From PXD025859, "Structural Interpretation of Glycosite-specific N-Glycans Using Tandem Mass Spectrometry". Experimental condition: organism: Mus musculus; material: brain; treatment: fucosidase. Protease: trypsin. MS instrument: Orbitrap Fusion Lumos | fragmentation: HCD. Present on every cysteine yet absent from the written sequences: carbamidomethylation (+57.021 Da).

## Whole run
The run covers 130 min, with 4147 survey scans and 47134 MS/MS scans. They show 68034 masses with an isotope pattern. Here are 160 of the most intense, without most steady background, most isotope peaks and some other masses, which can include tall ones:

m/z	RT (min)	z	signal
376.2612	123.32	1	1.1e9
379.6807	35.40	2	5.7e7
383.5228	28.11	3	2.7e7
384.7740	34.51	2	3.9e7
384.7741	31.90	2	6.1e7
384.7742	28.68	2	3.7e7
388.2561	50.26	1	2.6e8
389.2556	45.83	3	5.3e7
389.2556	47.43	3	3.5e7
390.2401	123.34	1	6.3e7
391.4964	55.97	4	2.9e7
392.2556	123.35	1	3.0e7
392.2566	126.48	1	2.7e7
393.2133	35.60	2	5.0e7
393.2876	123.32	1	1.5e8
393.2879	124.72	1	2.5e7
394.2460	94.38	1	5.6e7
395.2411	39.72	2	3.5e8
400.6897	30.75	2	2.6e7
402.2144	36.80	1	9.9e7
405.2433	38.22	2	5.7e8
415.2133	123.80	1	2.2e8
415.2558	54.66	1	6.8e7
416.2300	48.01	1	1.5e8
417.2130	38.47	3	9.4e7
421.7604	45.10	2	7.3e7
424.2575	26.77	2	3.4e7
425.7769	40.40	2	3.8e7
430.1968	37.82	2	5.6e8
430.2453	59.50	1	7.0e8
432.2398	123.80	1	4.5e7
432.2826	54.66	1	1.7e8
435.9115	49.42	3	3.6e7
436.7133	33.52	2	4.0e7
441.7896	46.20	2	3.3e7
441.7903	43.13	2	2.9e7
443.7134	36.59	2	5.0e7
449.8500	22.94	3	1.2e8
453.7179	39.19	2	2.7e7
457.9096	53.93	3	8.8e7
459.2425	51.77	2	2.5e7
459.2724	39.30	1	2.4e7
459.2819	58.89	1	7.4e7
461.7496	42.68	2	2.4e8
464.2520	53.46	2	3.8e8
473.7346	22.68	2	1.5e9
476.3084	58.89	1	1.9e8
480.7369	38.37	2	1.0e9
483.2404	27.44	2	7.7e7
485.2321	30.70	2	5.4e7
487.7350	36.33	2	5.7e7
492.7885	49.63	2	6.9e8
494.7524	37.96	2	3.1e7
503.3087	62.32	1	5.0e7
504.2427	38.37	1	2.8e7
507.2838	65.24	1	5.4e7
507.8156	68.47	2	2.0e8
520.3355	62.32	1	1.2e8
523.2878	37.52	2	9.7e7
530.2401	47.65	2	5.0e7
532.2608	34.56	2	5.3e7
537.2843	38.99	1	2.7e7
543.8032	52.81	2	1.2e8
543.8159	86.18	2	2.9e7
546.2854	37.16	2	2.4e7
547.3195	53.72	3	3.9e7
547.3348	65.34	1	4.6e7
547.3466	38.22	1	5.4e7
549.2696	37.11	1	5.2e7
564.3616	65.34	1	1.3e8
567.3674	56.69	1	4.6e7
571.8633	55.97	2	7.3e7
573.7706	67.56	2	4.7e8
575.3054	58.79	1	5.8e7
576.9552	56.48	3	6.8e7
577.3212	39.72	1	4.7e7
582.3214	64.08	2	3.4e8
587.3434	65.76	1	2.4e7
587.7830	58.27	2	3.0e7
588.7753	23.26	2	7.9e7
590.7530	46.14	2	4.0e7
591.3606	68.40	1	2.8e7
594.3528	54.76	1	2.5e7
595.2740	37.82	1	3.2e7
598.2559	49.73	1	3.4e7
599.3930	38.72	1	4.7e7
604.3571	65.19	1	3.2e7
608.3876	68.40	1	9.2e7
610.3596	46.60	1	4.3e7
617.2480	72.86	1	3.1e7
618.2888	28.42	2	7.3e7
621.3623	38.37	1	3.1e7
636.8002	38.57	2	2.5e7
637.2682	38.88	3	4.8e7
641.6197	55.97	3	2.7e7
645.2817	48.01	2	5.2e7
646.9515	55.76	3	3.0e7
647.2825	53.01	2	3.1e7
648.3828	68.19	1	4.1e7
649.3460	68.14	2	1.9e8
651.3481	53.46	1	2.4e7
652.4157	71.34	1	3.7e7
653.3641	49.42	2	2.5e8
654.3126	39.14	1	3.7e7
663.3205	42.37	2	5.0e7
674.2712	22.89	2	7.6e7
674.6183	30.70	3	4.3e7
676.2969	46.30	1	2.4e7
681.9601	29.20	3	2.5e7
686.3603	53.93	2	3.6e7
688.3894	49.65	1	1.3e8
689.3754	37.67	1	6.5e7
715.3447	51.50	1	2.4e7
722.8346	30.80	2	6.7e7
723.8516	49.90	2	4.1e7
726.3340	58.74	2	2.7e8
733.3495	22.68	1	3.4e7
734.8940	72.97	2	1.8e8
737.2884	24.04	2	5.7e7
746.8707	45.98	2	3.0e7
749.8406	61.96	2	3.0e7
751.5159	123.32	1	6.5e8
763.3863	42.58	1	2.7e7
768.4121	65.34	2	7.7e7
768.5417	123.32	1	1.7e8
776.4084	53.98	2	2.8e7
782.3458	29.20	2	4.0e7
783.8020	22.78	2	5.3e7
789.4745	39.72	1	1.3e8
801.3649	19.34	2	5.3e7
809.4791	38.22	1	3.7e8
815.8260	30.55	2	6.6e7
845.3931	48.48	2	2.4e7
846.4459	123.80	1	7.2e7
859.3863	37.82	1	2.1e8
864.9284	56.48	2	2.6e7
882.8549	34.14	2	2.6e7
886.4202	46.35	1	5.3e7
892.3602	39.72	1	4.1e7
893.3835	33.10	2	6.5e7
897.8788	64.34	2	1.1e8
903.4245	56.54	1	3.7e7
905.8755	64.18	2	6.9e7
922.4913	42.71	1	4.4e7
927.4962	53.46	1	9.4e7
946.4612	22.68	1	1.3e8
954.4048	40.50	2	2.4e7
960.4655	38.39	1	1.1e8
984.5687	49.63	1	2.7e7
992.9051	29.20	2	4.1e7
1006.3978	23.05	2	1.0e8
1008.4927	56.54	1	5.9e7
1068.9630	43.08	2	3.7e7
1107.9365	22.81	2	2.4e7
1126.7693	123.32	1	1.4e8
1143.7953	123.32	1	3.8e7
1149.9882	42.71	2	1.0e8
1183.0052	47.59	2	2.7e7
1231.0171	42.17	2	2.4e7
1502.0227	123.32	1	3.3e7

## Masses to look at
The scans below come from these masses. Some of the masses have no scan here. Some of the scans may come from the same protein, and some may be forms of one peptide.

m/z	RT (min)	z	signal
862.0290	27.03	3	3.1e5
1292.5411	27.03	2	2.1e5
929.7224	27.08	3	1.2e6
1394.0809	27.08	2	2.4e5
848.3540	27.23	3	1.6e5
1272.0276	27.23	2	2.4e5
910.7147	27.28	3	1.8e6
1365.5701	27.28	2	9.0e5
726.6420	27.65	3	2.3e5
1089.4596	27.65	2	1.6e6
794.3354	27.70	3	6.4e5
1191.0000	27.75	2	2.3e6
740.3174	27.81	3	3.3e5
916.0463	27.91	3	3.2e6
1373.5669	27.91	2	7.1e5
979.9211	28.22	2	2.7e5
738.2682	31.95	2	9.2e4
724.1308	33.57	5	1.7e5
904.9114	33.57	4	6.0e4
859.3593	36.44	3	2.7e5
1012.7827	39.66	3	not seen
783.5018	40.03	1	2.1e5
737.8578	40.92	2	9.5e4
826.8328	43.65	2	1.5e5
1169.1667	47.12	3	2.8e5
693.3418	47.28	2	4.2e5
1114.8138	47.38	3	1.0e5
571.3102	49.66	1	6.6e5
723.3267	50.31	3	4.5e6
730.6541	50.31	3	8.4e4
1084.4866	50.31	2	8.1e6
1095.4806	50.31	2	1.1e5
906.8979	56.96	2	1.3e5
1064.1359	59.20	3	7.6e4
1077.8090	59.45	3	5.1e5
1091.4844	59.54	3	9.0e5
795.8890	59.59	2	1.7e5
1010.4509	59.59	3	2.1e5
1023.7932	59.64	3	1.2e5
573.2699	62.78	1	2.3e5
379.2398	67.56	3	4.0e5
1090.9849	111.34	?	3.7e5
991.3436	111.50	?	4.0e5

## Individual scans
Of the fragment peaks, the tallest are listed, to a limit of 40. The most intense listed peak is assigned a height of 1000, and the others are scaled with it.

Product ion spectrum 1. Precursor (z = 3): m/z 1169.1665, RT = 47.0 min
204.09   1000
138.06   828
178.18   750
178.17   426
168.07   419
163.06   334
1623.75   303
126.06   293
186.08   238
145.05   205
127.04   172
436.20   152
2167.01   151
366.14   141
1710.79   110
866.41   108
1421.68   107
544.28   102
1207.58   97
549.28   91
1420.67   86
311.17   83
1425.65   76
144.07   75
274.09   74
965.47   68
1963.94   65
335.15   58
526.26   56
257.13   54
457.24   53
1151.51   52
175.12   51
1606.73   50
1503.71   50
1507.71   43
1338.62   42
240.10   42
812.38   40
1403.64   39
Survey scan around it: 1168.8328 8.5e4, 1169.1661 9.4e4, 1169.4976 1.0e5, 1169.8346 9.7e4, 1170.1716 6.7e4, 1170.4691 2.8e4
Marked peaks:
y1 175.12
y2 335.15
y3 436.20
y4 549.28
y12 1420.67
y13 1507.71
b4 457.24
b5 544.28
y12-17 1403.64
b3-18 311.17
b5-18 526.26
b8-17 812.38
HexNAc fragment 138.06
HexNAc fragment 144.07
HexNAc-2H2O 168.07
HexNAc-H2O 186.08
HexNAc 204.09
HexHexNAc 366.14
Y0 1963.94
Y1 2167.01
QQ internal 257.13
y12 13C 1421.68
Hits: {"VTQQSPTSMNQVN(HexNAc2Hex7)LTCR isolated at M+1": 0.90}
From: Tyrosine-protein phosphatase non-receptor type substrate 1 (Sirpa, P97797)

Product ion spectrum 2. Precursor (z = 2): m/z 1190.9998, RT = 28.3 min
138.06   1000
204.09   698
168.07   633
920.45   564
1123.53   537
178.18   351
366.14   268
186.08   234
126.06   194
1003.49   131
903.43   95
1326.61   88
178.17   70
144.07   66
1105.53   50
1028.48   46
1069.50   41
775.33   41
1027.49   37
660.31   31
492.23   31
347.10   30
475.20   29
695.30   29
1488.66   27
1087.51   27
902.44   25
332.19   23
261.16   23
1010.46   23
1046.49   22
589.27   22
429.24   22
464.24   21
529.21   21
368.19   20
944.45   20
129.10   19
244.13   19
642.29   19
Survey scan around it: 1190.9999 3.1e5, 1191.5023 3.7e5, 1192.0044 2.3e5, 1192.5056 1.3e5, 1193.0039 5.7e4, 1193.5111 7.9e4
Marked peaks:
y2 261.16
y3 332.19
y4 492.23
b4 429.24
b5 589.27
b6 660.31
y1-18 129.10
y2-17 244.13
y4-17 475.20
b6-18 642.29
HexNAc fragment 138.06
HexNAc fragment 144.07
HexNAc-2H2O 168.07
HexNAc-H2O 186.08
HexNAc 204.09
HexHexNAc 366.14
Y0 920.45
Y1 1123.53
Y2 1326.61
Y3 1488.66
Hits: {"LSVECAN(HexNAc4Hex4)K": 0.90}
From: Synaptophysin (Syp, Q62277)

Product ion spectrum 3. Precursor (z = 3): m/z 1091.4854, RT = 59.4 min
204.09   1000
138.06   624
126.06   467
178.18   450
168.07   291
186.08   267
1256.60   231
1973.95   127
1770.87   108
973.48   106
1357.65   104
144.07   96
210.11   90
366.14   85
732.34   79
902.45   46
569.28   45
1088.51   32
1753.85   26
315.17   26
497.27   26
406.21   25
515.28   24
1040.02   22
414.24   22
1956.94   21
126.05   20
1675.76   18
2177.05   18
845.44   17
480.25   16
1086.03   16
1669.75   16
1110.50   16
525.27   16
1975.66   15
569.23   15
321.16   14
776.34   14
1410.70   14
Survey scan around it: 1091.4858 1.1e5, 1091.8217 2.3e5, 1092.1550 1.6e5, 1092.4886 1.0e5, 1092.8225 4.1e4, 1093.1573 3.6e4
Marked peaks:
y3 406.21
y4 569.28
y5 732.34
y7 902.45
y8 973.48
y9 1088.51
y11 1256.60
y12 1357.65
b3 315.17
b4 414.24
b5 515.28
b5-18 497.27
HexNAc fragment 138.06
HexNAc fragment 144.07
HexNAc-2H2O 168.07
HexNAc-H2O 186.08
HexNAc 204.09
HexHexNAc 366.14
Y0 1770.87
Y1 1973.95
Y2 2177.05
PADAGI internal 525.27
Hits: {"ISN(HexNAc5Hex3)VTPADAGIYYCVK": 0.90}
From: Tyrosine-protein phosphatase non-receptor type substrate 1 (Sirpa, P97797)

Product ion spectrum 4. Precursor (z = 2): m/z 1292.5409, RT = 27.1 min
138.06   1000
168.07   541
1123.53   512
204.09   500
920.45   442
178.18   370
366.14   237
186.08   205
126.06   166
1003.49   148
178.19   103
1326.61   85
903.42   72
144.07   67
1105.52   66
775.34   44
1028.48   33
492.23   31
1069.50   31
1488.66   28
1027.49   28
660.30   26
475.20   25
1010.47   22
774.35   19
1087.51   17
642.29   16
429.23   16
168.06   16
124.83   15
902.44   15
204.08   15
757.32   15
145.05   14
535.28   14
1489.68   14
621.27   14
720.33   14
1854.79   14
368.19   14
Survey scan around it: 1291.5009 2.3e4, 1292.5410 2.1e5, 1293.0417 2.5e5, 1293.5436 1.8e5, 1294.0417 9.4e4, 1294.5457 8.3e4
Marked peaks:
y4 492.23
y5 621.27
y6 720.33
b4 429.23
b6 660.30
b7 774.35
y4-17 475.20
b6-18 642.29
b7-17 757.32
HexNAc fragment 138.06
HexNAc fragment 144.07
HexNAc-2H2O 168.07
HexNAc-H2O 186.08
HexNAc 204.09
HexHexNAc 366.14
Y0 920.45
Y1 1123.53
Y2 1326.61
Y3 1488.66
Hits: {"LSVECAN(HexNAc5Hex4)K": 0.90}
From: Synaptophysin (Syp, Q62277)

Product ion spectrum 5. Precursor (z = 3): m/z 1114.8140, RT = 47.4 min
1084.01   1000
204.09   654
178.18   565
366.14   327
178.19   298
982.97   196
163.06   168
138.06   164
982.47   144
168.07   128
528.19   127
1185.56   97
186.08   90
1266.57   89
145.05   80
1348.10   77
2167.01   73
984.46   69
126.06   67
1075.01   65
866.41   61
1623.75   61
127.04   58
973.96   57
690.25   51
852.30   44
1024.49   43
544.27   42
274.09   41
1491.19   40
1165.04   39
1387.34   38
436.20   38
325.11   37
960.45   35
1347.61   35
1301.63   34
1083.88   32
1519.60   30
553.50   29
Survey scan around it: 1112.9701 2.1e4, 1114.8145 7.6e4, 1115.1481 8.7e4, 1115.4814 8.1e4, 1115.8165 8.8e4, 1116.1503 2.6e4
Marked peaks:
y3 436.20
b5 544.27
b9 960.45
b12 1301.63
HexNAc fragment 138.06
HexNAc-2H2O 168.07
HexNAc-H2O 186.08
HexNAc 204.09
HexHexNAc 366.14
Hex2HexNAc 528.19
Y0^2+ 982.47
Y1^2+ 1084.01
Y2^2+ 1185.56
Y3^2+ 1266.57
Y4^2+ 1347.61
Y1 2167.01
Y0^2+ 13C 982.97
Y4^2+ 13C 1348.10
Hits: {"VTQQSPTSMNQVN(HexNAc2Hex6)LTCR": 0.90}
From: Tyrosine-protein phosphatase non-receptor type substrate 1 (Sirpa, P97797)

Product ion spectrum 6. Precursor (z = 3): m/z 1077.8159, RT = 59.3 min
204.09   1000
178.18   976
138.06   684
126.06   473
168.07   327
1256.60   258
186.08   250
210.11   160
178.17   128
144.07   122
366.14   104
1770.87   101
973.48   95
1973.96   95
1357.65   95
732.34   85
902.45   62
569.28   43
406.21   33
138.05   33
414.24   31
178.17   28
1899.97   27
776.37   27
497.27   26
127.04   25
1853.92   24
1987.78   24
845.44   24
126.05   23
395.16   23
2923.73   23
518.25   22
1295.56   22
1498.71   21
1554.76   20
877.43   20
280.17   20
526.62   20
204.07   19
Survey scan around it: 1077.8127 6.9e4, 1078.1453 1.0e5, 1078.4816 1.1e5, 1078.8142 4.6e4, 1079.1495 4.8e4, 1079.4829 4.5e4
Marked peaks:
y3 406.21
y4 569.28
y5 732.34
y7 902.45
y8 973.48
y11 1256.60
y12 1357.65
b4 414.24
b5-18 497.27
HexNAc fragment 138.06
HexNAc fragment 144.07
HexNAc-2H2O 168.07
HexNAc-H2O 186.08
HexNAc 204.09
HexHexNAc 366.14
Y0 1770.87
Y1 1973.96
Hits: {"ISNVTPADAGIYYCVK, glycosylated (about 1461 Da of glycan, composition uncertain)": 0.90}
From: Tyrosine-protein phosphatase non-receptor type substrate 1 (Sirpa, P97797)

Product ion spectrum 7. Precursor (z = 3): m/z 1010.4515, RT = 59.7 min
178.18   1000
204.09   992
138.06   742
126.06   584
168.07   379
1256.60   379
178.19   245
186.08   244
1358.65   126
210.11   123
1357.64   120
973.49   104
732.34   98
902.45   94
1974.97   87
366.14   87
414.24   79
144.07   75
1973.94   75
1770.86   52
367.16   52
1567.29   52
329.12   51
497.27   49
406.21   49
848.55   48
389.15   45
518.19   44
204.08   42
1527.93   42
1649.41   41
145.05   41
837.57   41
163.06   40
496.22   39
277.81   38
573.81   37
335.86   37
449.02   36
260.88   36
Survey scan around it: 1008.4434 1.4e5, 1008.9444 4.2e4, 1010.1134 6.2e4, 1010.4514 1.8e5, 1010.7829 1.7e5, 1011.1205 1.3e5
Marked peaks:
y3 406.21
y5 732.34
y7 902.45
y8 973.49
y11 1256.60
y12 1357.64
b4 414.24
b5-18 497.27
HexNAc fragment 138.06
HexNAc fragment 144.07
HexNAc-2H2O 168.07
HexNAc-H2O 186.08
HexNAc 204.09
HexHexNAc 366.14
Y0 1770.86
Y1 1973.94
y12 13C 1358.65
Hits: {"ISN(HexNAc3Hex4)VTPADAGIYYCVK isolated at M+1": 0.90}
From: Tyrosine-protein phosphatase non-receptor type substrate 1 (Sirpa, P97797)

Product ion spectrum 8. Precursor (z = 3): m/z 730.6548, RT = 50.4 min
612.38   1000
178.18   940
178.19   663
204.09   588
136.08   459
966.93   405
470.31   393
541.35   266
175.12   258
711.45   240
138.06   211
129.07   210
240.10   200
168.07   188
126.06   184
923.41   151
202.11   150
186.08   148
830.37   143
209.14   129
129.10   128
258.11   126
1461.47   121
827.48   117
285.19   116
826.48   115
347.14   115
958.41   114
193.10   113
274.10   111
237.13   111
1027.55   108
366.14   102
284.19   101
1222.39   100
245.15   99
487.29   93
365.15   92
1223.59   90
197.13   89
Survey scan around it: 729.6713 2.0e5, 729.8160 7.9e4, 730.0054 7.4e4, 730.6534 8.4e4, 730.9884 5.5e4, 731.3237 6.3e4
Marked peaks:
y1 175.12
y4 470.31
y5 541.35
y6 612.38
y7 711.45
y8 826.48
y10 1027.55
y15^2+ 830.37
y17^2+ 923.41
y18^2+ 966.93
b2 258.11
y18-17^2+ 958.41
b2-18 240.10
b13-18 1461.47
PV internal 197.13
SGE internal 274.10
Y immonium 136.08
y8 13C 827.48
Hits: {"EQSGEYECSASNDVAAPVVR + a sodium ion in place of a proton (+21.982 Da) (site open)": 0.90}
From: Neurotrimin (Ntm, Q99PJ0)

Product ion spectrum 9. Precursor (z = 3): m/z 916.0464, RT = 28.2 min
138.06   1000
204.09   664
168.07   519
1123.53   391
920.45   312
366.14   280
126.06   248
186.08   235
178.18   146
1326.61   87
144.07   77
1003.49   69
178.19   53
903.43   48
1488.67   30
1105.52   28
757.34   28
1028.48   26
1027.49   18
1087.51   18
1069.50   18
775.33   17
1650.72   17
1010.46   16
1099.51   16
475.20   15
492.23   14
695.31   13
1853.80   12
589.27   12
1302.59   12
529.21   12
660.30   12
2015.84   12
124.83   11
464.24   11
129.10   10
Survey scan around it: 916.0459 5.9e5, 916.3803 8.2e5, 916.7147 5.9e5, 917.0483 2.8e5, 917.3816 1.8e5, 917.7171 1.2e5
Marked peaks:
y4 492.23
b5 589.27
b6 660.30
y1-18 129.10
y4-17 475.20
HexNAc fragment 138.06
HexNAc fragment 144.07
HexNAc-2H2O 168.07
HexNAc-H2O 186.08
HexNAc 204.09
HexHexNAc 366.14
Y0 920.45
Y1 1123.53
Y2 1326.61
Y3 1488.67
Y4 1650.72
Hits: {"LSVECAN(HexNAc5Hex5)K": 0.90}
From: Synaptophysin (Syp, Q62277)

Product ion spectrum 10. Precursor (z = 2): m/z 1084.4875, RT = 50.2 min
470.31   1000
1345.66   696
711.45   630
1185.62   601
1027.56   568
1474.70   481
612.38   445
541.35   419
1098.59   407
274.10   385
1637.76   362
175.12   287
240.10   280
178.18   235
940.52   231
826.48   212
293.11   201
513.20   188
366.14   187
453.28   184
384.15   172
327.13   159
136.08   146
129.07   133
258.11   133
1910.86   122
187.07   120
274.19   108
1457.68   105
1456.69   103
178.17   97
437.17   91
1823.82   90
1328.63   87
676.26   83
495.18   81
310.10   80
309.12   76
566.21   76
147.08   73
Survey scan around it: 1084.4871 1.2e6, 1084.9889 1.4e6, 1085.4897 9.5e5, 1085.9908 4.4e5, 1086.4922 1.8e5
Against scan 8, this peptide measures about 21.98 Da lighter. The peaks in common include scan 8's b2, y1, y4, y5, y6, y7, y8 and y10.
Marked peaks:
y1 175.12
y2 274.19
y4 470.31
y5 541.35
y6 612.38
y7 711.45
y8 826.48
y9 940.52
y10 1027.56
y11 1098.59
y12 1185.62
y13 1345.66
y14 1474.70
y15 1637.76
y17 1823.82
y18 1910.86
b2 258.11
y4-17 453.28
y13-17 1328.63
y14-18 1456.69
y14-17 1457.68
b2-18 240.10
b3-18 327.13
b4-18 384.15
b5-18 513.20
b6-18 676.26
GE internal 187.07
SGE internal 274.10
EY internal 293.11
SGEY internal 437.17
Y immonium 136.08
Hits: {"EQSGEYECSASNDVAAPVVR": 0.99}
From: Neurotrimin (Ntm, Q99PJ0)

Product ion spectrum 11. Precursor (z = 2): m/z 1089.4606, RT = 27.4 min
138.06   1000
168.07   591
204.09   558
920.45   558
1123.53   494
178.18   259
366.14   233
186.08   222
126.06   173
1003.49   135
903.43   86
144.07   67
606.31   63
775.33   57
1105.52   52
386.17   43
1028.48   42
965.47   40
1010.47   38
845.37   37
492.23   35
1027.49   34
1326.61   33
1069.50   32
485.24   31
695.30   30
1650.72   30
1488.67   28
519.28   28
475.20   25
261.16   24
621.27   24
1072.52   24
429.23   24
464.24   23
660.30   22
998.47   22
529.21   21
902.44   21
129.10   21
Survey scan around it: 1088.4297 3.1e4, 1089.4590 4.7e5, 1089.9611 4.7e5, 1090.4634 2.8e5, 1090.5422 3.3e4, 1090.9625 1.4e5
Marked peaks:
y2 261.16
y4 492.23
y5 621.27
b4 429.23
b6 660.30
y1-18 129.10
y4-17 475.20
HexNAc fragment 138.06
HexNAc fragment 144.07
HexNAc-2H2O 168.07
HexNAc-H2O 186.08
HexNAc 204.09
HexHexNAc 366.14
Y0 920.45
Y1 1123.53
Y2 1326.61
Y3 1488.67
Y4 1650.72
Hits: {"LSVECAN(HexNAc3Hex4)K": 0.90}
From: Synaptophysin (Syp, Q62277)

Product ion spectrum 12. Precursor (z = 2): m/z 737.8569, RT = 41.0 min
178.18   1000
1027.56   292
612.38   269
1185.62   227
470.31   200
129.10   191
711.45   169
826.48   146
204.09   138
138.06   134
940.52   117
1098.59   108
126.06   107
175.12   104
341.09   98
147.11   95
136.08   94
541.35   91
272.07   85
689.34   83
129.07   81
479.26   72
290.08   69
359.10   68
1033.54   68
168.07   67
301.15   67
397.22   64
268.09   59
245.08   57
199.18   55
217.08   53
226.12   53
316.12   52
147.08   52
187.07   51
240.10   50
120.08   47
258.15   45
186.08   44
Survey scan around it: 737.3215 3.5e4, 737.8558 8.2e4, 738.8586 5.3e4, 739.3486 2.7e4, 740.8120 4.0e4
Relative to scan 10, this peptide measures about 693.26 Da lighter. Shared peaks include that scan's y5, y6, y7, y8, y9, y10, y11 and y12.
Marked peaks:
y1 175.12
y4 470.31
y5 541.35
y6 612.38
y7 711.45
y8 826.48
y9 940.52
y10 1027.56
y11 1098.59
y12 1185.62
b2 290.08
b2-18 272.07
b3-18 359.10
Hits: {"ECSASNDVAAPVVR": 0.99}
From: Neurotrimin (Ntm, Q99PJ0)

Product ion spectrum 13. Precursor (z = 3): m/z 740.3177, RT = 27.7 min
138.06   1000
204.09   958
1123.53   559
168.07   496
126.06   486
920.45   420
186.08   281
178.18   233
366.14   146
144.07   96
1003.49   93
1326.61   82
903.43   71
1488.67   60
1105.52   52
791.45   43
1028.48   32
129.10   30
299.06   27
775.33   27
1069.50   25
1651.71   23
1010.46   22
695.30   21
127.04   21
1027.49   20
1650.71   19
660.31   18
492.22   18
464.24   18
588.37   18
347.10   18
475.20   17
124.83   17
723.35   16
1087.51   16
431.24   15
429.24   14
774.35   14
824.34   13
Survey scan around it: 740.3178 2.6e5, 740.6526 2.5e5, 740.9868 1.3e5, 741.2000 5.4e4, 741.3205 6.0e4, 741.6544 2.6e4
Marked peaks:
y4 492.22
b4 429.24
b6 660.31
b7 774.35
y1-18 129.10
y4-17 475.20
HexNAc fragment 138.06
HexNAc fragment 144.07
HexNAc-2H2O 168.07
HexNAc-H2O 186.08
HexNAc 204.09
HexHexNAc 366.14
Y0 920.45
Y1 1123.53
Y2 1326.61
Y3 1488.67
Y4 1650.71
Y4 13C 1651.71
Hits: {"LSVECAN(HexNAc4Hex3)K": 0.90}
From: Synaptophysin (Syp, Q62277)

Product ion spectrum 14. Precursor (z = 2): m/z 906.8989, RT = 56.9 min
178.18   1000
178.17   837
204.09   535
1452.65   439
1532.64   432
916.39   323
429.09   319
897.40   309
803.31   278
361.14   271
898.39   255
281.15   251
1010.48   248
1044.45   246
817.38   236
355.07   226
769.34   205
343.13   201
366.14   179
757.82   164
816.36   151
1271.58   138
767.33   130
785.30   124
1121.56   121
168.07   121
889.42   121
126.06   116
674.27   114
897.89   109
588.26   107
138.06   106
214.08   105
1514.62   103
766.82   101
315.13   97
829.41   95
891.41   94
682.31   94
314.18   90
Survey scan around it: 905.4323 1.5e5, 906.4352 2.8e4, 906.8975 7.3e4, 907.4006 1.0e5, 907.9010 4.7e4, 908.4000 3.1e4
Marked peaks:
y2 281.15
y7 682.31
y8 769.34
y9 897.40
y10 1010.48
y14 1452.65
b4 361.14
b7 674.27
b8 803.31
b9 916.39
b10 1044.45
b16 1532.64
b3-18 214.08
b4-18 343.13
b8-18 785.30
b16-18 1514.62
parent-18^2+ 897.89
parent-17^2+ 898.39
Hits: {"GSSEPDTEIQSGGGTEVY": 0.90}
From: Tyrosine-protein phosphatase non-receptor type substrate 1 (Sirpa, P97797)

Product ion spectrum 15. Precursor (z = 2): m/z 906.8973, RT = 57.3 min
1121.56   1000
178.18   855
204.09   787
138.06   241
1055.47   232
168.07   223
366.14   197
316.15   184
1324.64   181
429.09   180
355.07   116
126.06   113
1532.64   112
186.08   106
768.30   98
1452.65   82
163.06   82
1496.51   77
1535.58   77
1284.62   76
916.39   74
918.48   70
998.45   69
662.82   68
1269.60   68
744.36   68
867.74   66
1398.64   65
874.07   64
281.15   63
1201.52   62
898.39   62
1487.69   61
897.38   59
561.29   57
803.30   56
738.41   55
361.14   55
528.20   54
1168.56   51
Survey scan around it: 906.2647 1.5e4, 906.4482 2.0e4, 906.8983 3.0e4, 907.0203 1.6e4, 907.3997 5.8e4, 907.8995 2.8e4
Same precursor as scan 14 and at about the same time. Recurring here: that scan's b4, b8, b9, b16, y2 and y14.
Marked peaks:
y2 281.15
y14 1452.65
b4 361.14
b8 803.30
b9 916.39
b16 1532.64
Hits: {"GSSEPDTEIQSGGGTEVY": 0.60}
From: Tyrosine-protein phosphatase non-receptor type substrate 1 (Sirpa, P97797), if the peptide is right

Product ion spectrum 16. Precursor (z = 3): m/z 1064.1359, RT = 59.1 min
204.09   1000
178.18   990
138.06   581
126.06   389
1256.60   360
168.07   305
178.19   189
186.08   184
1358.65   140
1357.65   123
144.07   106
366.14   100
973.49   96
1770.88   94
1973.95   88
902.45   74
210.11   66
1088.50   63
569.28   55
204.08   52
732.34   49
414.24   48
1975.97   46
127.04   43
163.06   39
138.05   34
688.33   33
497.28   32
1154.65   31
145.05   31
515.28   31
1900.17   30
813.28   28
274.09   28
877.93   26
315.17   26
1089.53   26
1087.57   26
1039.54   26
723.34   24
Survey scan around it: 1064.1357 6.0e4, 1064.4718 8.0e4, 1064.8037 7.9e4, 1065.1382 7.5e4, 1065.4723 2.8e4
Marked peaks:
y4 569.28
y5 732.34
y7 902.45
y8 973.49
y9 1088.50
y11 1256.60
y12 1357.65
b3 315.17
b4 414.24
b5 515.28
b11 1039.54
b5-18 497.28
HexNAc fragment 138.06
HexNAc fragment 144.07
HexNAc-2H2O 168.07
HexNAc-H2O 186.08
HexNAc 204.09
HexHexNAc 366.14
Y0 1770.88
Y1 1973.95
y12 13C 1358.65
Hits: {"ISN(HexNAc3Hex5)VTPADAGIYYCVK": 0.90}
From: Tyrosine-protein phosphatase non-receptor type substrate 1 (Sirpa, P97797)

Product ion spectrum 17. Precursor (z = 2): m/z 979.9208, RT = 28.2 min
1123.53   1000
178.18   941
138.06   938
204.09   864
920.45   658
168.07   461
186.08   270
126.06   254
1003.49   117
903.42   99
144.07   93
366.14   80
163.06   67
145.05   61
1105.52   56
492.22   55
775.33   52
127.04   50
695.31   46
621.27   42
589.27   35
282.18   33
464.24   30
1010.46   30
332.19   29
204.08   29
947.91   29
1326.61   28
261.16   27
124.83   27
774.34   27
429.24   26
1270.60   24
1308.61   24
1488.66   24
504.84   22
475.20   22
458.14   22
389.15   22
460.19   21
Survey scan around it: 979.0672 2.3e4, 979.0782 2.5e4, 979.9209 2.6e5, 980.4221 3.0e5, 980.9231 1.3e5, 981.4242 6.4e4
Marked peaks:
y2 261.16
y3 332.19
y4 492.22
y5 621.27
b4 429.24
b5 589.27
b7 774.34
y4-17 475.20
b3-18 282.18
HexNAc fragment 138.06
HexNAc fragment 144.07
HexNAc-2H2O 168.07
HexNAc-H2O 186.08
HexNAc 204.09
HexHexNAc 366.14
Y0 920.45
Y1 1123.53
Y2 1326.61
Y3 1488.66
VEC internal 389.15
VECA internal 460.19
Hits: {"LSVECAN(HexNAc2Hex3Fuc1)K": 0.90}
From: Synaptophysin (Syp, Q62277)

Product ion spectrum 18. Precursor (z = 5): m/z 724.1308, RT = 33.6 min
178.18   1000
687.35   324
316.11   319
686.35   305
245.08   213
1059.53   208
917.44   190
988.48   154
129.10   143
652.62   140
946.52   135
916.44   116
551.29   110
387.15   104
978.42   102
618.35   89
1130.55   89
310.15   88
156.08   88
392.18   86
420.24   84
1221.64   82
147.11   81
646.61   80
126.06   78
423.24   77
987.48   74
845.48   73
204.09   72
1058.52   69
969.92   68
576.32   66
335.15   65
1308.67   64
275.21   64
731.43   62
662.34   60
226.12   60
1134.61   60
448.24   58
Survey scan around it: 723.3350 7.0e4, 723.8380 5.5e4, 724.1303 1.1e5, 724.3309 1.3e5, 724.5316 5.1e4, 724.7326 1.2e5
Marked peaks:
y1 147.11
y2 275.21
y5 618.35
y6 731.43
y7 845.48
y7^2+ 423.24
y8 946.52
y10 1134.61
y11 1221.64
y12 1308.67
y1-18 129.10
b18-18^2+ 978.42
Hits: {"EQHQHSDLDSNQTHSAGTM(ox)TSSSSTTNIDDLKK": 0.90}
From: Cytoskeleton-associated protein 5 (Ckap5, A2AGT5)
Probably co-isolated: DEAAAATEPGAGAADK, charge 2, m/z 722.83; its peaks: b2 245.08, b3 316.11, b4 387.15, y8 686.35, y10 916.44, y11 987.48, y12 1058.52

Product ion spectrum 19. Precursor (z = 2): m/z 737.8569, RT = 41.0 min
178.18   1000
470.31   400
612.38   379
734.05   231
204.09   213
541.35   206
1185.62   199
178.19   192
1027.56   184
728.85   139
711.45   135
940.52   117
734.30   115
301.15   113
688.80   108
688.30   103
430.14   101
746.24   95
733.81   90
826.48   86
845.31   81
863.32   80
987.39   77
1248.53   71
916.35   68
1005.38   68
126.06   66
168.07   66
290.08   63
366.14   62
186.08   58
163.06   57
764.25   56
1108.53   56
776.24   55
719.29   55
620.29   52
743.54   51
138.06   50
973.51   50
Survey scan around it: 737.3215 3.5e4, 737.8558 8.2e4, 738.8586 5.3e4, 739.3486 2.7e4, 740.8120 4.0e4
Same precursor as scan 12 and at about the same time. The peaks in common include scan 12's y4, y5, y6, y7, y8, y9, y10 and y12.
Marked peaks:
y4 470.31
y5 541.35
y6 612.38
y7 711.45
y8 826.48
y9 940.52
y10 1027.56
y12 1185.62
b2 290.08
b7 764.25
b8 863.32
b4-18 430.14
b7-18 746.24
b8-18 845.31
b9-18 916.35
b10-18 987.39
parent-18^2+ 728.85
Hits: {"ECSASNDVAAPVVR": 0.99}
From: Neurotrimin (Ntm, Q99PJ0)

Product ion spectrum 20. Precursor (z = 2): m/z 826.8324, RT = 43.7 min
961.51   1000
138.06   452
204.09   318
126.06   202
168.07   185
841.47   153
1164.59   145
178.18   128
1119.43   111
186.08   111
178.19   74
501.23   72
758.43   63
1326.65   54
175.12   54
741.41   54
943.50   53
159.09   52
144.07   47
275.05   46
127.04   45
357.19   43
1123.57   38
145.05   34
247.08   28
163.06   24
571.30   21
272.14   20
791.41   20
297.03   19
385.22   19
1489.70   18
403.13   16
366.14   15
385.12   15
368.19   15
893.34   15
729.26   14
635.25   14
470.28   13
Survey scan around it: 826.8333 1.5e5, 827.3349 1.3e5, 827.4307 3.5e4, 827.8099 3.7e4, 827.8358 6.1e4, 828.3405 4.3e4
Marked peaks:
y5 635.25
y7 893.34
y9 1119.43
b2 247.08
b4-18 403.13
Hits: {"MDSSLPEEEEDEDK": 0.90}
From: Membrane-associated guanylate kinase, WW and PDZ domain-containing protein 3 (Magi3, Q9EQJ9)

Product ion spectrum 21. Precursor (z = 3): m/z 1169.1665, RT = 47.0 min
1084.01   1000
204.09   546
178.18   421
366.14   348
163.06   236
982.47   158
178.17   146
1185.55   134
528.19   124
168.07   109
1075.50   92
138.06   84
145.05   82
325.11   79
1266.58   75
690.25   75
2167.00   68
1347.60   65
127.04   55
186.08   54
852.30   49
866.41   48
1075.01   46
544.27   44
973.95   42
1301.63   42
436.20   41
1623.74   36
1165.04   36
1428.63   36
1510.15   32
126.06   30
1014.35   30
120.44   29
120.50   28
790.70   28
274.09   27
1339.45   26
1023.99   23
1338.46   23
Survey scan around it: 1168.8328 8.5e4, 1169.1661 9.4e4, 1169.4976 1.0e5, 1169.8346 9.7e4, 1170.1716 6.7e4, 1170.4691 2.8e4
Marked peaks: no assignments
Hits: not identified

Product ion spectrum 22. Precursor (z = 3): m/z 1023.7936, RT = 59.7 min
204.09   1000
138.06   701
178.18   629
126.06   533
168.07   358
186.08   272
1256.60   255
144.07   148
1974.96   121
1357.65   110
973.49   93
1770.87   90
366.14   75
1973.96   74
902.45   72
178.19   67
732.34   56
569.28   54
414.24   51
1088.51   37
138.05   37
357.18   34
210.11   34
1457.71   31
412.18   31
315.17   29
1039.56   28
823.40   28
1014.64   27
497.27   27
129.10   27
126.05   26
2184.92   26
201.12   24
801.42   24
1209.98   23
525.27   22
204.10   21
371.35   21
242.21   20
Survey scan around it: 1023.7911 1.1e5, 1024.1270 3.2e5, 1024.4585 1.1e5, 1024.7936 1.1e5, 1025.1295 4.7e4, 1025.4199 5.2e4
Marked peaks:
y4 569.28
y5 732.34
y7 902.45
y8 973.49
y9 1088.51
y11 1256.60
y12 1357.65
b2 201.12
b3 315.17
b4 414.24
y1-18 129.10
b5-18 497.27
HexNAc fragment 138.06
HexNAc fragment 144.07
HexNAc-2H2O 168.07
HexNAc-H2O 186.08
HexNAc 204.09
HexHexNAc 366.14
Y0 1770.87
Y1 1973.96
DAGI internal 357.18
PADAG internal 412.18
PADAGI internal 525.27
Y1 13C 1974.96
Hits: {"ISN(HexNAc4Hex3)VTPADAGIYYCVK": 0.90}
From: Tyrosine-protein phosphatase non-receptor type substrate 1 (Sirpa, P97797)

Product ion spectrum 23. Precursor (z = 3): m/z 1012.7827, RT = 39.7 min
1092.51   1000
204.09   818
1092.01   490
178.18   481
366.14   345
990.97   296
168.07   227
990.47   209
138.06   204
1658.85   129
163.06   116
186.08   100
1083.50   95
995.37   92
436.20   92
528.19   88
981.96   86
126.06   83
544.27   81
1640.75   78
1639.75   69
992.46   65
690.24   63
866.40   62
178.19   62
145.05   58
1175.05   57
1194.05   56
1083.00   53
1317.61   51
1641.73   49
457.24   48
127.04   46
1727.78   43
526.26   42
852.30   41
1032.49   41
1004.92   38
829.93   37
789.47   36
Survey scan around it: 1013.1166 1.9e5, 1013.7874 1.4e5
Marked peaks:
y3 436.20
b4 457.24
b5 544.27
b12 1317.61
b5-18 526.26
HexNAc fragment 138.06
HexNAc-2H2O 168.07
HexNAc-H2O 186.08
HexNAc 204.09
HexHexNAc 366.14
Hex2HexNAc 528.19
Y0^2+ 990.47
Y1^2+ 1092.01
Y0^2+ 13C 990.97
Y1^2+ 13C 1092.51
Hits: {"VTQQSPTSM(ox)NQVNLTCR carrying about 1054 Da of N-glycan of unsettled composition, taking the precursor as the M+2 isotope peak": 0.90}
From: Tyrosine-protein phosphatase non-receptor type substrate 1 (Sirpa, P97797)

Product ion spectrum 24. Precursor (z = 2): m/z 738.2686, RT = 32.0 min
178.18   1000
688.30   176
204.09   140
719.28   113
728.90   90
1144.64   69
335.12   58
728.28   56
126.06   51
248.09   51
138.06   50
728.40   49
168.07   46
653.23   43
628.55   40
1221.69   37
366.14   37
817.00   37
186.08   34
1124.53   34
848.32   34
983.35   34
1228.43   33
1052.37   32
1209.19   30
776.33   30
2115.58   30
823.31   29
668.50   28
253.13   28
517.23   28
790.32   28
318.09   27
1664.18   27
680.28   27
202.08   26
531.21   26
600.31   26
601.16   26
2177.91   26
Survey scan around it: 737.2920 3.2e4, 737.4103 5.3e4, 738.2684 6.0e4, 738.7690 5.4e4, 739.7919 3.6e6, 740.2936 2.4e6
Against scan 10, the neutral mass is about 692.44 Da lighter. Moved by the same mass: that scan's y9 to 248.09 (y2 here), y10 to 335.12 (y3 here), y13 to 653.23 (y6 here).
Marked peaks:
y2 248.09
y3 335.12
y6 653.23
b5 531.21
b7 823.31
b8 983.35
b11 1228.43
y3-17 318.09
b9-18 1052.37
Hits: {"EQSGEYECSASND": 0.90}
From: Neurotrimin (Ntm, Q99PJ0) (or a close relative)

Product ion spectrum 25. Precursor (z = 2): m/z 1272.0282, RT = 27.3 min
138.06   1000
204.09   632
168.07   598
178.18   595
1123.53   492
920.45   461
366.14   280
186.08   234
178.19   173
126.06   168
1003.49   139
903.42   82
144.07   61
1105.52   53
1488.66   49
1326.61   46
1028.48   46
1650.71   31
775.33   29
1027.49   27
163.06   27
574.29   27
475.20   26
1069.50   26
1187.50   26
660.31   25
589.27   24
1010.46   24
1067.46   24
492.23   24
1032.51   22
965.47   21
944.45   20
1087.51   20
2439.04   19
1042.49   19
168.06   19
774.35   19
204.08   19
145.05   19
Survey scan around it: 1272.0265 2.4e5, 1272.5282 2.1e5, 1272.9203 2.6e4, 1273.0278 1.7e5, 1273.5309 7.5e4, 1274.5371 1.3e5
Marked peaks:
y4 492.23
b5 589.27
b6 660.31
b7 774.35
y4-17 475.20
HexNAc fragment 138.06
HexNAc fragment 144.07
HexNAc-2H2O 168.07
HexNAc-H2O 186.08
HexNAc 204.09
HexHexNAc 366.14
Y0 920.45
Y1 1123.53
Y2 1326.61
Y3 1488.66
Y4 1650.71
Hits: {"LSVECAN(HexNAc4Hex5)K": 0.90}
From: Synaptophysin (Syp, Q62277)

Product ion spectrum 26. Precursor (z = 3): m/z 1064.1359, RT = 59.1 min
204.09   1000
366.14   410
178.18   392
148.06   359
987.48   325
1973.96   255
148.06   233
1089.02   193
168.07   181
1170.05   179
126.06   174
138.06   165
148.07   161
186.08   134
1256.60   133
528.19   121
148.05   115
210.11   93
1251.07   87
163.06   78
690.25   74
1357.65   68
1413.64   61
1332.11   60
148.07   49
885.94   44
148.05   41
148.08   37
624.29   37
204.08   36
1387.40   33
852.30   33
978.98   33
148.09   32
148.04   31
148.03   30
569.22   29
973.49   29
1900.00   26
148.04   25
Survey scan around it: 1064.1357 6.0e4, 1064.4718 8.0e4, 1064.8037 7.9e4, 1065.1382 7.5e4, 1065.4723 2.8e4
Marked peaks:
y8 973.49
y11 1256.60
y12 1357.65
HexNAc fragment 138.06
HexNAc-2H2O 168.07
HexNAc-H2O 186.08
HexNAc 204.09
HexHexNAc 366.14
Hex2HexNAc 528.19
Y0^2+ 885.94
Y1^2+ 987.48
Y2^2+ 1089.02
Y3^2+ 1170.05
Y4^2+ 1251.07
Y5^2+ 1332.11
Y1 1973.96
Hits: {"ISN(HexNAc3Hex5)VTPADAGIYYCVK": 0.90}
From: Tyrosine-protein phosphatase non-receptor type substrate 1 (Sirpa, P97797)

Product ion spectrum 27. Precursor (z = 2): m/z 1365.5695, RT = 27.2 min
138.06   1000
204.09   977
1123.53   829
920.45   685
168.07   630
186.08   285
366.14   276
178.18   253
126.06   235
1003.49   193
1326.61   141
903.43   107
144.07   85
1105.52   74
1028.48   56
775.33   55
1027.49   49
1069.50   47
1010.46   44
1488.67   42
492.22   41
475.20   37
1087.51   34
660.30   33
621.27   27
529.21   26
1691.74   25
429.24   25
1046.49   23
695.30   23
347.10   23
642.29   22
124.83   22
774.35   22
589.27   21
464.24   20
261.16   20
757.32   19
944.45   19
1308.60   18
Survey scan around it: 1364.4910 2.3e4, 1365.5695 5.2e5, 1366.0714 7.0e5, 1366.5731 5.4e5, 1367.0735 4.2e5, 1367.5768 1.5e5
Marked peaks:
y2 261.16
y4 492.22
y5 621.27
b4 429.24
b5 589.27
b6 660.30
b7 774.35
y4-17 475.20
b6-18 642.29
b7-17 757.32
HexNAc fragment 138.06
HexNAc fragment 144.07
HexNAc-2H2O 168.07
HexNAc-H2O 186.08
HexNAc 204.09
HexHexNAc 366.14
Y0 920.45
Y1 1123.53
Y2 1326.61
Y3 1488.67
Hits: {"LSVECAN(HexNAc5Hex4Fuc1)K": 0.90}
From: Synaptophysin (Syp, Q62277)

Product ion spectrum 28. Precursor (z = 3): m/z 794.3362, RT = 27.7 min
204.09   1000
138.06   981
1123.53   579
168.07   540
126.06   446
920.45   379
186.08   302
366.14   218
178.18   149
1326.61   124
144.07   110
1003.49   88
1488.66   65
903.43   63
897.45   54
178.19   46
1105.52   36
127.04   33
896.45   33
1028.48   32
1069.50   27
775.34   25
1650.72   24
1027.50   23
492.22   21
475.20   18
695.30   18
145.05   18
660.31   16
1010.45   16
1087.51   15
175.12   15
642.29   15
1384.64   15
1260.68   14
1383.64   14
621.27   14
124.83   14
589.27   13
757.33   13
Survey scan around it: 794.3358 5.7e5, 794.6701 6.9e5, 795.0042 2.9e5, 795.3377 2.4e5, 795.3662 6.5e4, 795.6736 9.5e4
Marked peaks:
y4 492.22
y5 621.27
b5 589.27
b6 660.31
y4-17 475.20
b6-18 642.29
b7-17 757.33
HexNAc fragment 138.06
HexNAc fragment 144.07
HexNAc-2H2O 168.07
HexNAc-H2O 186.08
HexNAc 204.09
HexHexNAc 366.14
Y0 920.45
Y1 1123.53
Y2 1326.61
Y3 1488.66
Y4 1650.72
Hits: {"LSVECAN(HexNAc4Hex4)K": 0.90}
From: Synaptophysin (Syp, Q62277)

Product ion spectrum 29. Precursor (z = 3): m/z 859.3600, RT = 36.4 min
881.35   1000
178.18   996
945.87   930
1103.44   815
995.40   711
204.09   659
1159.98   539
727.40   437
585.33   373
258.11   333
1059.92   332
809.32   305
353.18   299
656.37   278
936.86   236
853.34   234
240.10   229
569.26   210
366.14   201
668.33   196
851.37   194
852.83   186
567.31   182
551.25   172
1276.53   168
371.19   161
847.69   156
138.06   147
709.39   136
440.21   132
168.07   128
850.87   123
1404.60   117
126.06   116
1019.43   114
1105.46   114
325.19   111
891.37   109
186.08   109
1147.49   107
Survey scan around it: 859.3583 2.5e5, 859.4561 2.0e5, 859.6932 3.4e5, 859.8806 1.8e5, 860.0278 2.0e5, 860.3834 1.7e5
Marked peaks:
y15^2+ 809.32
y16^2+ 852.83
y17^2+ 881.35
y18^2+ 945.87
y19^2+ 995.40
y20^2+ 1059.92
y21^2+ 1103.44
y22^2+ 1159.98
b2 258.11
b3 371.19
y18-18^2+ 936.86
b2-18 240.10
b3-18 353.18
b4-18 440.21
b5-18 569.26
b6-18 668.33
y16^2+ 13C 853.34
Hits: {"EQLSEVEGSGEDDQGDDHSESAQK": 0.90}
From: Ubiquitin carboxyl-terminal hydrolase 4 (Usp4, P35123)
Probably co-isolated: NSLQEQQEEEEEAR, charge 2, m/z 859.88; its peaks: y7 891.37, y8 1019.43, y9 1147.49, y10 1276.53, y11 1404.60

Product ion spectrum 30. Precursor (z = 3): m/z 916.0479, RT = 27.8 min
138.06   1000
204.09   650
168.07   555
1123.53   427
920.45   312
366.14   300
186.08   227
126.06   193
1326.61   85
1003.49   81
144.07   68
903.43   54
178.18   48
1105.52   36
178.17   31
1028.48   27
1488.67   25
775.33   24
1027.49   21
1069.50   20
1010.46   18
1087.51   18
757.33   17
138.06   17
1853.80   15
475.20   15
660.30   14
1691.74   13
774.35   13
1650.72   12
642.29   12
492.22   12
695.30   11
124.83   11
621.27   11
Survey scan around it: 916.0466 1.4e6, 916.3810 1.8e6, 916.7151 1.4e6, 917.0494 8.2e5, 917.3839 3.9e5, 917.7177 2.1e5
Marked peaks:
y4 492.22
y5 621.27
b6 660.30
b7 774.35
y4-17 475.20
b6-18 642.29
b7-17 757.33
HexNAc fragment 138.06
HexNAc fragment 144.07
HexNAc-2H2O 168.07
HexNAc-H2O 186.08
HexNAc 204.09
HexHexNAc 366.14
Y0 920.45
Y1 1123.53
Y2 1326.61
Y3 1488.67
Y4 1650.72
Hits: {"LSVECAN(HexNAc5Hex5)K": 0.90}
From: Synaptophysin (Syp, Q62277)

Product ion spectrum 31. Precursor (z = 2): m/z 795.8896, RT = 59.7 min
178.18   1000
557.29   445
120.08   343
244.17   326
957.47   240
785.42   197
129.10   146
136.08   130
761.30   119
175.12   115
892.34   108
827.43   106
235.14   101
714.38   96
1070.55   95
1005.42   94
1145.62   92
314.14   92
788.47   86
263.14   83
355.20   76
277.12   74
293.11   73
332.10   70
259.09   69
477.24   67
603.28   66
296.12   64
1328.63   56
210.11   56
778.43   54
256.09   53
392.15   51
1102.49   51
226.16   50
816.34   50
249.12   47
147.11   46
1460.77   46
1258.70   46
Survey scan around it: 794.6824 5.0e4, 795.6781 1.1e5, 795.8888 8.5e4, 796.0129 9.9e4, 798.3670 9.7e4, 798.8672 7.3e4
Marked peaks:
y1 175.12
y6 714.38
y7 785.42
y9 957.47
y10 1070.55
y12 1328.63
b2 263.14
a2 235.14
Y immonium 136.08
Hits: {"VYEEIGDAPELEAR": 0.90}
From: Amyloid-beta A4 precursor protein-binding family A member 1 (Apba1, B2RUJ5)

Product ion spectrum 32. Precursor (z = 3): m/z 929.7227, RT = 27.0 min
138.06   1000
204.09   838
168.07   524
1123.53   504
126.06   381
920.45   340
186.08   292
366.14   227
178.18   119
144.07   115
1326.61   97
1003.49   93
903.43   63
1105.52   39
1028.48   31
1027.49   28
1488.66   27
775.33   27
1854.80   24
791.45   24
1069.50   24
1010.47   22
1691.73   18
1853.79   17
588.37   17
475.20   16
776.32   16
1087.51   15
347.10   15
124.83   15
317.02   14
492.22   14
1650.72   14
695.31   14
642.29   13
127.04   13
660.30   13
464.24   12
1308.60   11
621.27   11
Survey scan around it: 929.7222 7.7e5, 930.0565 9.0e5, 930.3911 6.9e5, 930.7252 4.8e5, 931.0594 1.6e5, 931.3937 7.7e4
Marked peaks:
y4 492.22
y5 621.27
b6 660.30
y4-17 475.20
b6-18 642.29
HexNAc fragment 138.06
HexNAc fragment 144.07
HexNAc-2H2O 168.07
HexNAc-H2O 186.08
HexNAc 204.09
HexHexNAc 366.14
Y0 920.45
Y1 1123.53
Y2 1326.61
Y3 1488.66
Y4 1650.72
Hits: {"LSVECAN(HexNAc6Hex4)K": 0.90}
From: Synaptophysin (Syp, Q62277)

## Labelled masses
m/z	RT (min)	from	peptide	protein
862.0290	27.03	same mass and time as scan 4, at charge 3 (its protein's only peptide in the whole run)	LSVECAN(HexNAc5Hex4)K	Syp (rests on one peptide)
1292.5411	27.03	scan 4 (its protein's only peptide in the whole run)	LSVECAN(HexNAc5Hex4)K	Syp (rests on one peptide)
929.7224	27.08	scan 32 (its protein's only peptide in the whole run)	LSVECAN(HexNAc6Hex4)K	Syp (rests on one peptide)
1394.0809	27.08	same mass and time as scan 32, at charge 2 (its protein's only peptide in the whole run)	LSVECAN(HexNAc6Hex4)K	Syp (rests on one peptide)
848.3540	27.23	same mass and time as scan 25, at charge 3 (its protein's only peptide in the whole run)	LSVECAN(HexNAc4Hex5)K	Syp (rests on one peptide)
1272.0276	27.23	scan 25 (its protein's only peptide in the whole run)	LSVECAN(HexNAc4Hex5)K	Syp (rests on one peptide)
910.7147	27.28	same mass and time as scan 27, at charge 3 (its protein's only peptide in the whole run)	LSVECAN(HexNAc5Hex4Fuc1)K	Syp (rests on one peptide)
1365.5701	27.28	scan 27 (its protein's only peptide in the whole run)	LSVECAN(HexNAc5Hex4Fuc1)K	Syp (rests on one peptide)
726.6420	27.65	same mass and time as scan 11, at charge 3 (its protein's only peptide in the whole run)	LSVECAN(HexNAc3Hex4)K	Syp (rests on one peptide)
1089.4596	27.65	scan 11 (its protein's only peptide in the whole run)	LSVECAN(HexNAc3Hex4)K	Syp (rests on one peptide)
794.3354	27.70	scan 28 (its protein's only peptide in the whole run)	LSVECAN(HexNAc4Hex4)K	Syp (rests on one peptide)
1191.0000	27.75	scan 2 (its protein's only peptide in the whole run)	LSVECAN(HexNAc4Hex4)K	Syp (rests on one peptide)
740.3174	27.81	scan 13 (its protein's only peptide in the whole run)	LSVECAN(HexNAc4Hex3)K	Syp (rests on one peptide)
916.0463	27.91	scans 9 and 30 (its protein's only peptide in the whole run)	LSVECAN(HexNAc5Hex5)K	Syp (rests on one peptide)
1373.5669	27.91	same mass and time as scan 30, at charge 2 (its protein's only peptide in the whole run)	LSVECAN(HexNAc5Hex5)K	Syp (rests on one peptide)
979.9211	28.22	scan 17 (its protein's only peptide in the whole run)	LSVECAN(HexNAc2Hex3Fuc1)K	Syp (rests on one peptide)
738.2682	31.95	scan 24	EQSGEYECSASND	Ntm (or a close relative)
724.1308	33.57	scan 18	EQHQHSDLDSNQTHSAGTM(ox)TSSSSTTNIDDLKK	Ckap5
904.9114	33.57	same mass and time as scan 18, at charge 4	EQHQHSDLDSNQTHSAGTM(ox)TSSSSTTNIDDLKK	Ckap5
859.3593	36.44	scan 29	EQLSEVEGSGEDDQGDDHSESAQK	Usp4
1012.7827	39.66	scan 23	VTQQSPTSM(ox)NQVNLTCR with an N-glycan of about 1054 Da, composition not settled, taking the precursor as the M+2 isotope peak	Sirpa
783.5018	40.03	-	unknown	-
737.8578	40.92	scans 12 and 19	ECSASNDVAAPVVR	Ntm
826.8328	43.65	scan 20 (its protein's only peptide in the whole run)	MDSSLPEEEEDEDK	Magi3 (rests on one peptide)
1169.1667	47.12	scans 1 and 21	VTQQSPTSMNQVN(HexNAc2Hex7)LTCR isolated at M+1	Sirpa
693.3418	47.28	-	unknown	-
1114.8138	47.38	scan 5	VTQQSPTSMNQVN(HexNAc2Hex6)LTCR	Sirpa
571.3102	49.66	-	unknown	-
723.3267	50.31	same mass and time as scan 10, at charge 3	EQSGEYECSASNDVAAPVVR	Ntm
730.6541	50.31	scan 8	EQSGEYECSASNDVAAPVVR, carrying a sodium ion in place of a proton (+21.982 Da) at an undetermined site	Ntm
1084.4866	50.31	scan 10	EQSGEYECSASNDVAAPVVR	Ntm
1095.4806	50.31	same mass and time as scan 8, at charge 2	EQSGEYECSASNDVAAPVVR plus a sodium ion in place of a proton (+21.982 Da), site not determined	Ntm
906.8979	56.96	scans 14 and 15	GSSEPDTEIQSGGGTEVY	Sirpa
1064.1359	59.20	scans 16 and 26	ISN(HexNAc3Hex5)VTPADAGIYYCVK	Sirpa
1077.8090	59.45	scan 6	ISNVTPADAGIYYCVK carrying about 1461 Da of N-glycan of unsettled composition	Sirpa
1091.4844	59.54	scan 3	ISN(HexNAc5Hex3)VTPADAGIYYCVK	Sirpa
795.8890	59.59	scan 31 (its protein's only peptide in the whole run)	VYEEIGDAPELEAR	Apba1 (rests on one peptide)
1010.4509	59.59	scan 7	ISN(HexNAc3Hex4)VTPADAGIYYCVK isolated at M+1	Sirpa
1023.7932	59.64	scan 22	ISN(HexNAc4Hex3)VTPADAGIYYCVK	Sirpa
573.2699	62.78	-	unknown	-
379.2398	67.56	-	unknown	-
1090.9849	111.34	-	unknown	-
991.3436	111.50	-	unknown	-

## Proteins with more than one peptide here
- Scans 1, 3, 5, 6, 7, 14, 16, 22, 23 and 26: 3 peptides of Tyrosine-protein phosphatase non-receptor type substrate 1 (Sirpa, P97797). These scans cover residues 108-123, 127-144 and 259-275 of its 513 residues. Scan 15 may belong here too.
- Scans 8, 10, 12, 19 and 24: 3 peptides of Neurotrimin (Ntm, Q99PJ0). These scans cover residues 194-213 of its 344 residues. 1 of the peptides could also come from a close relative.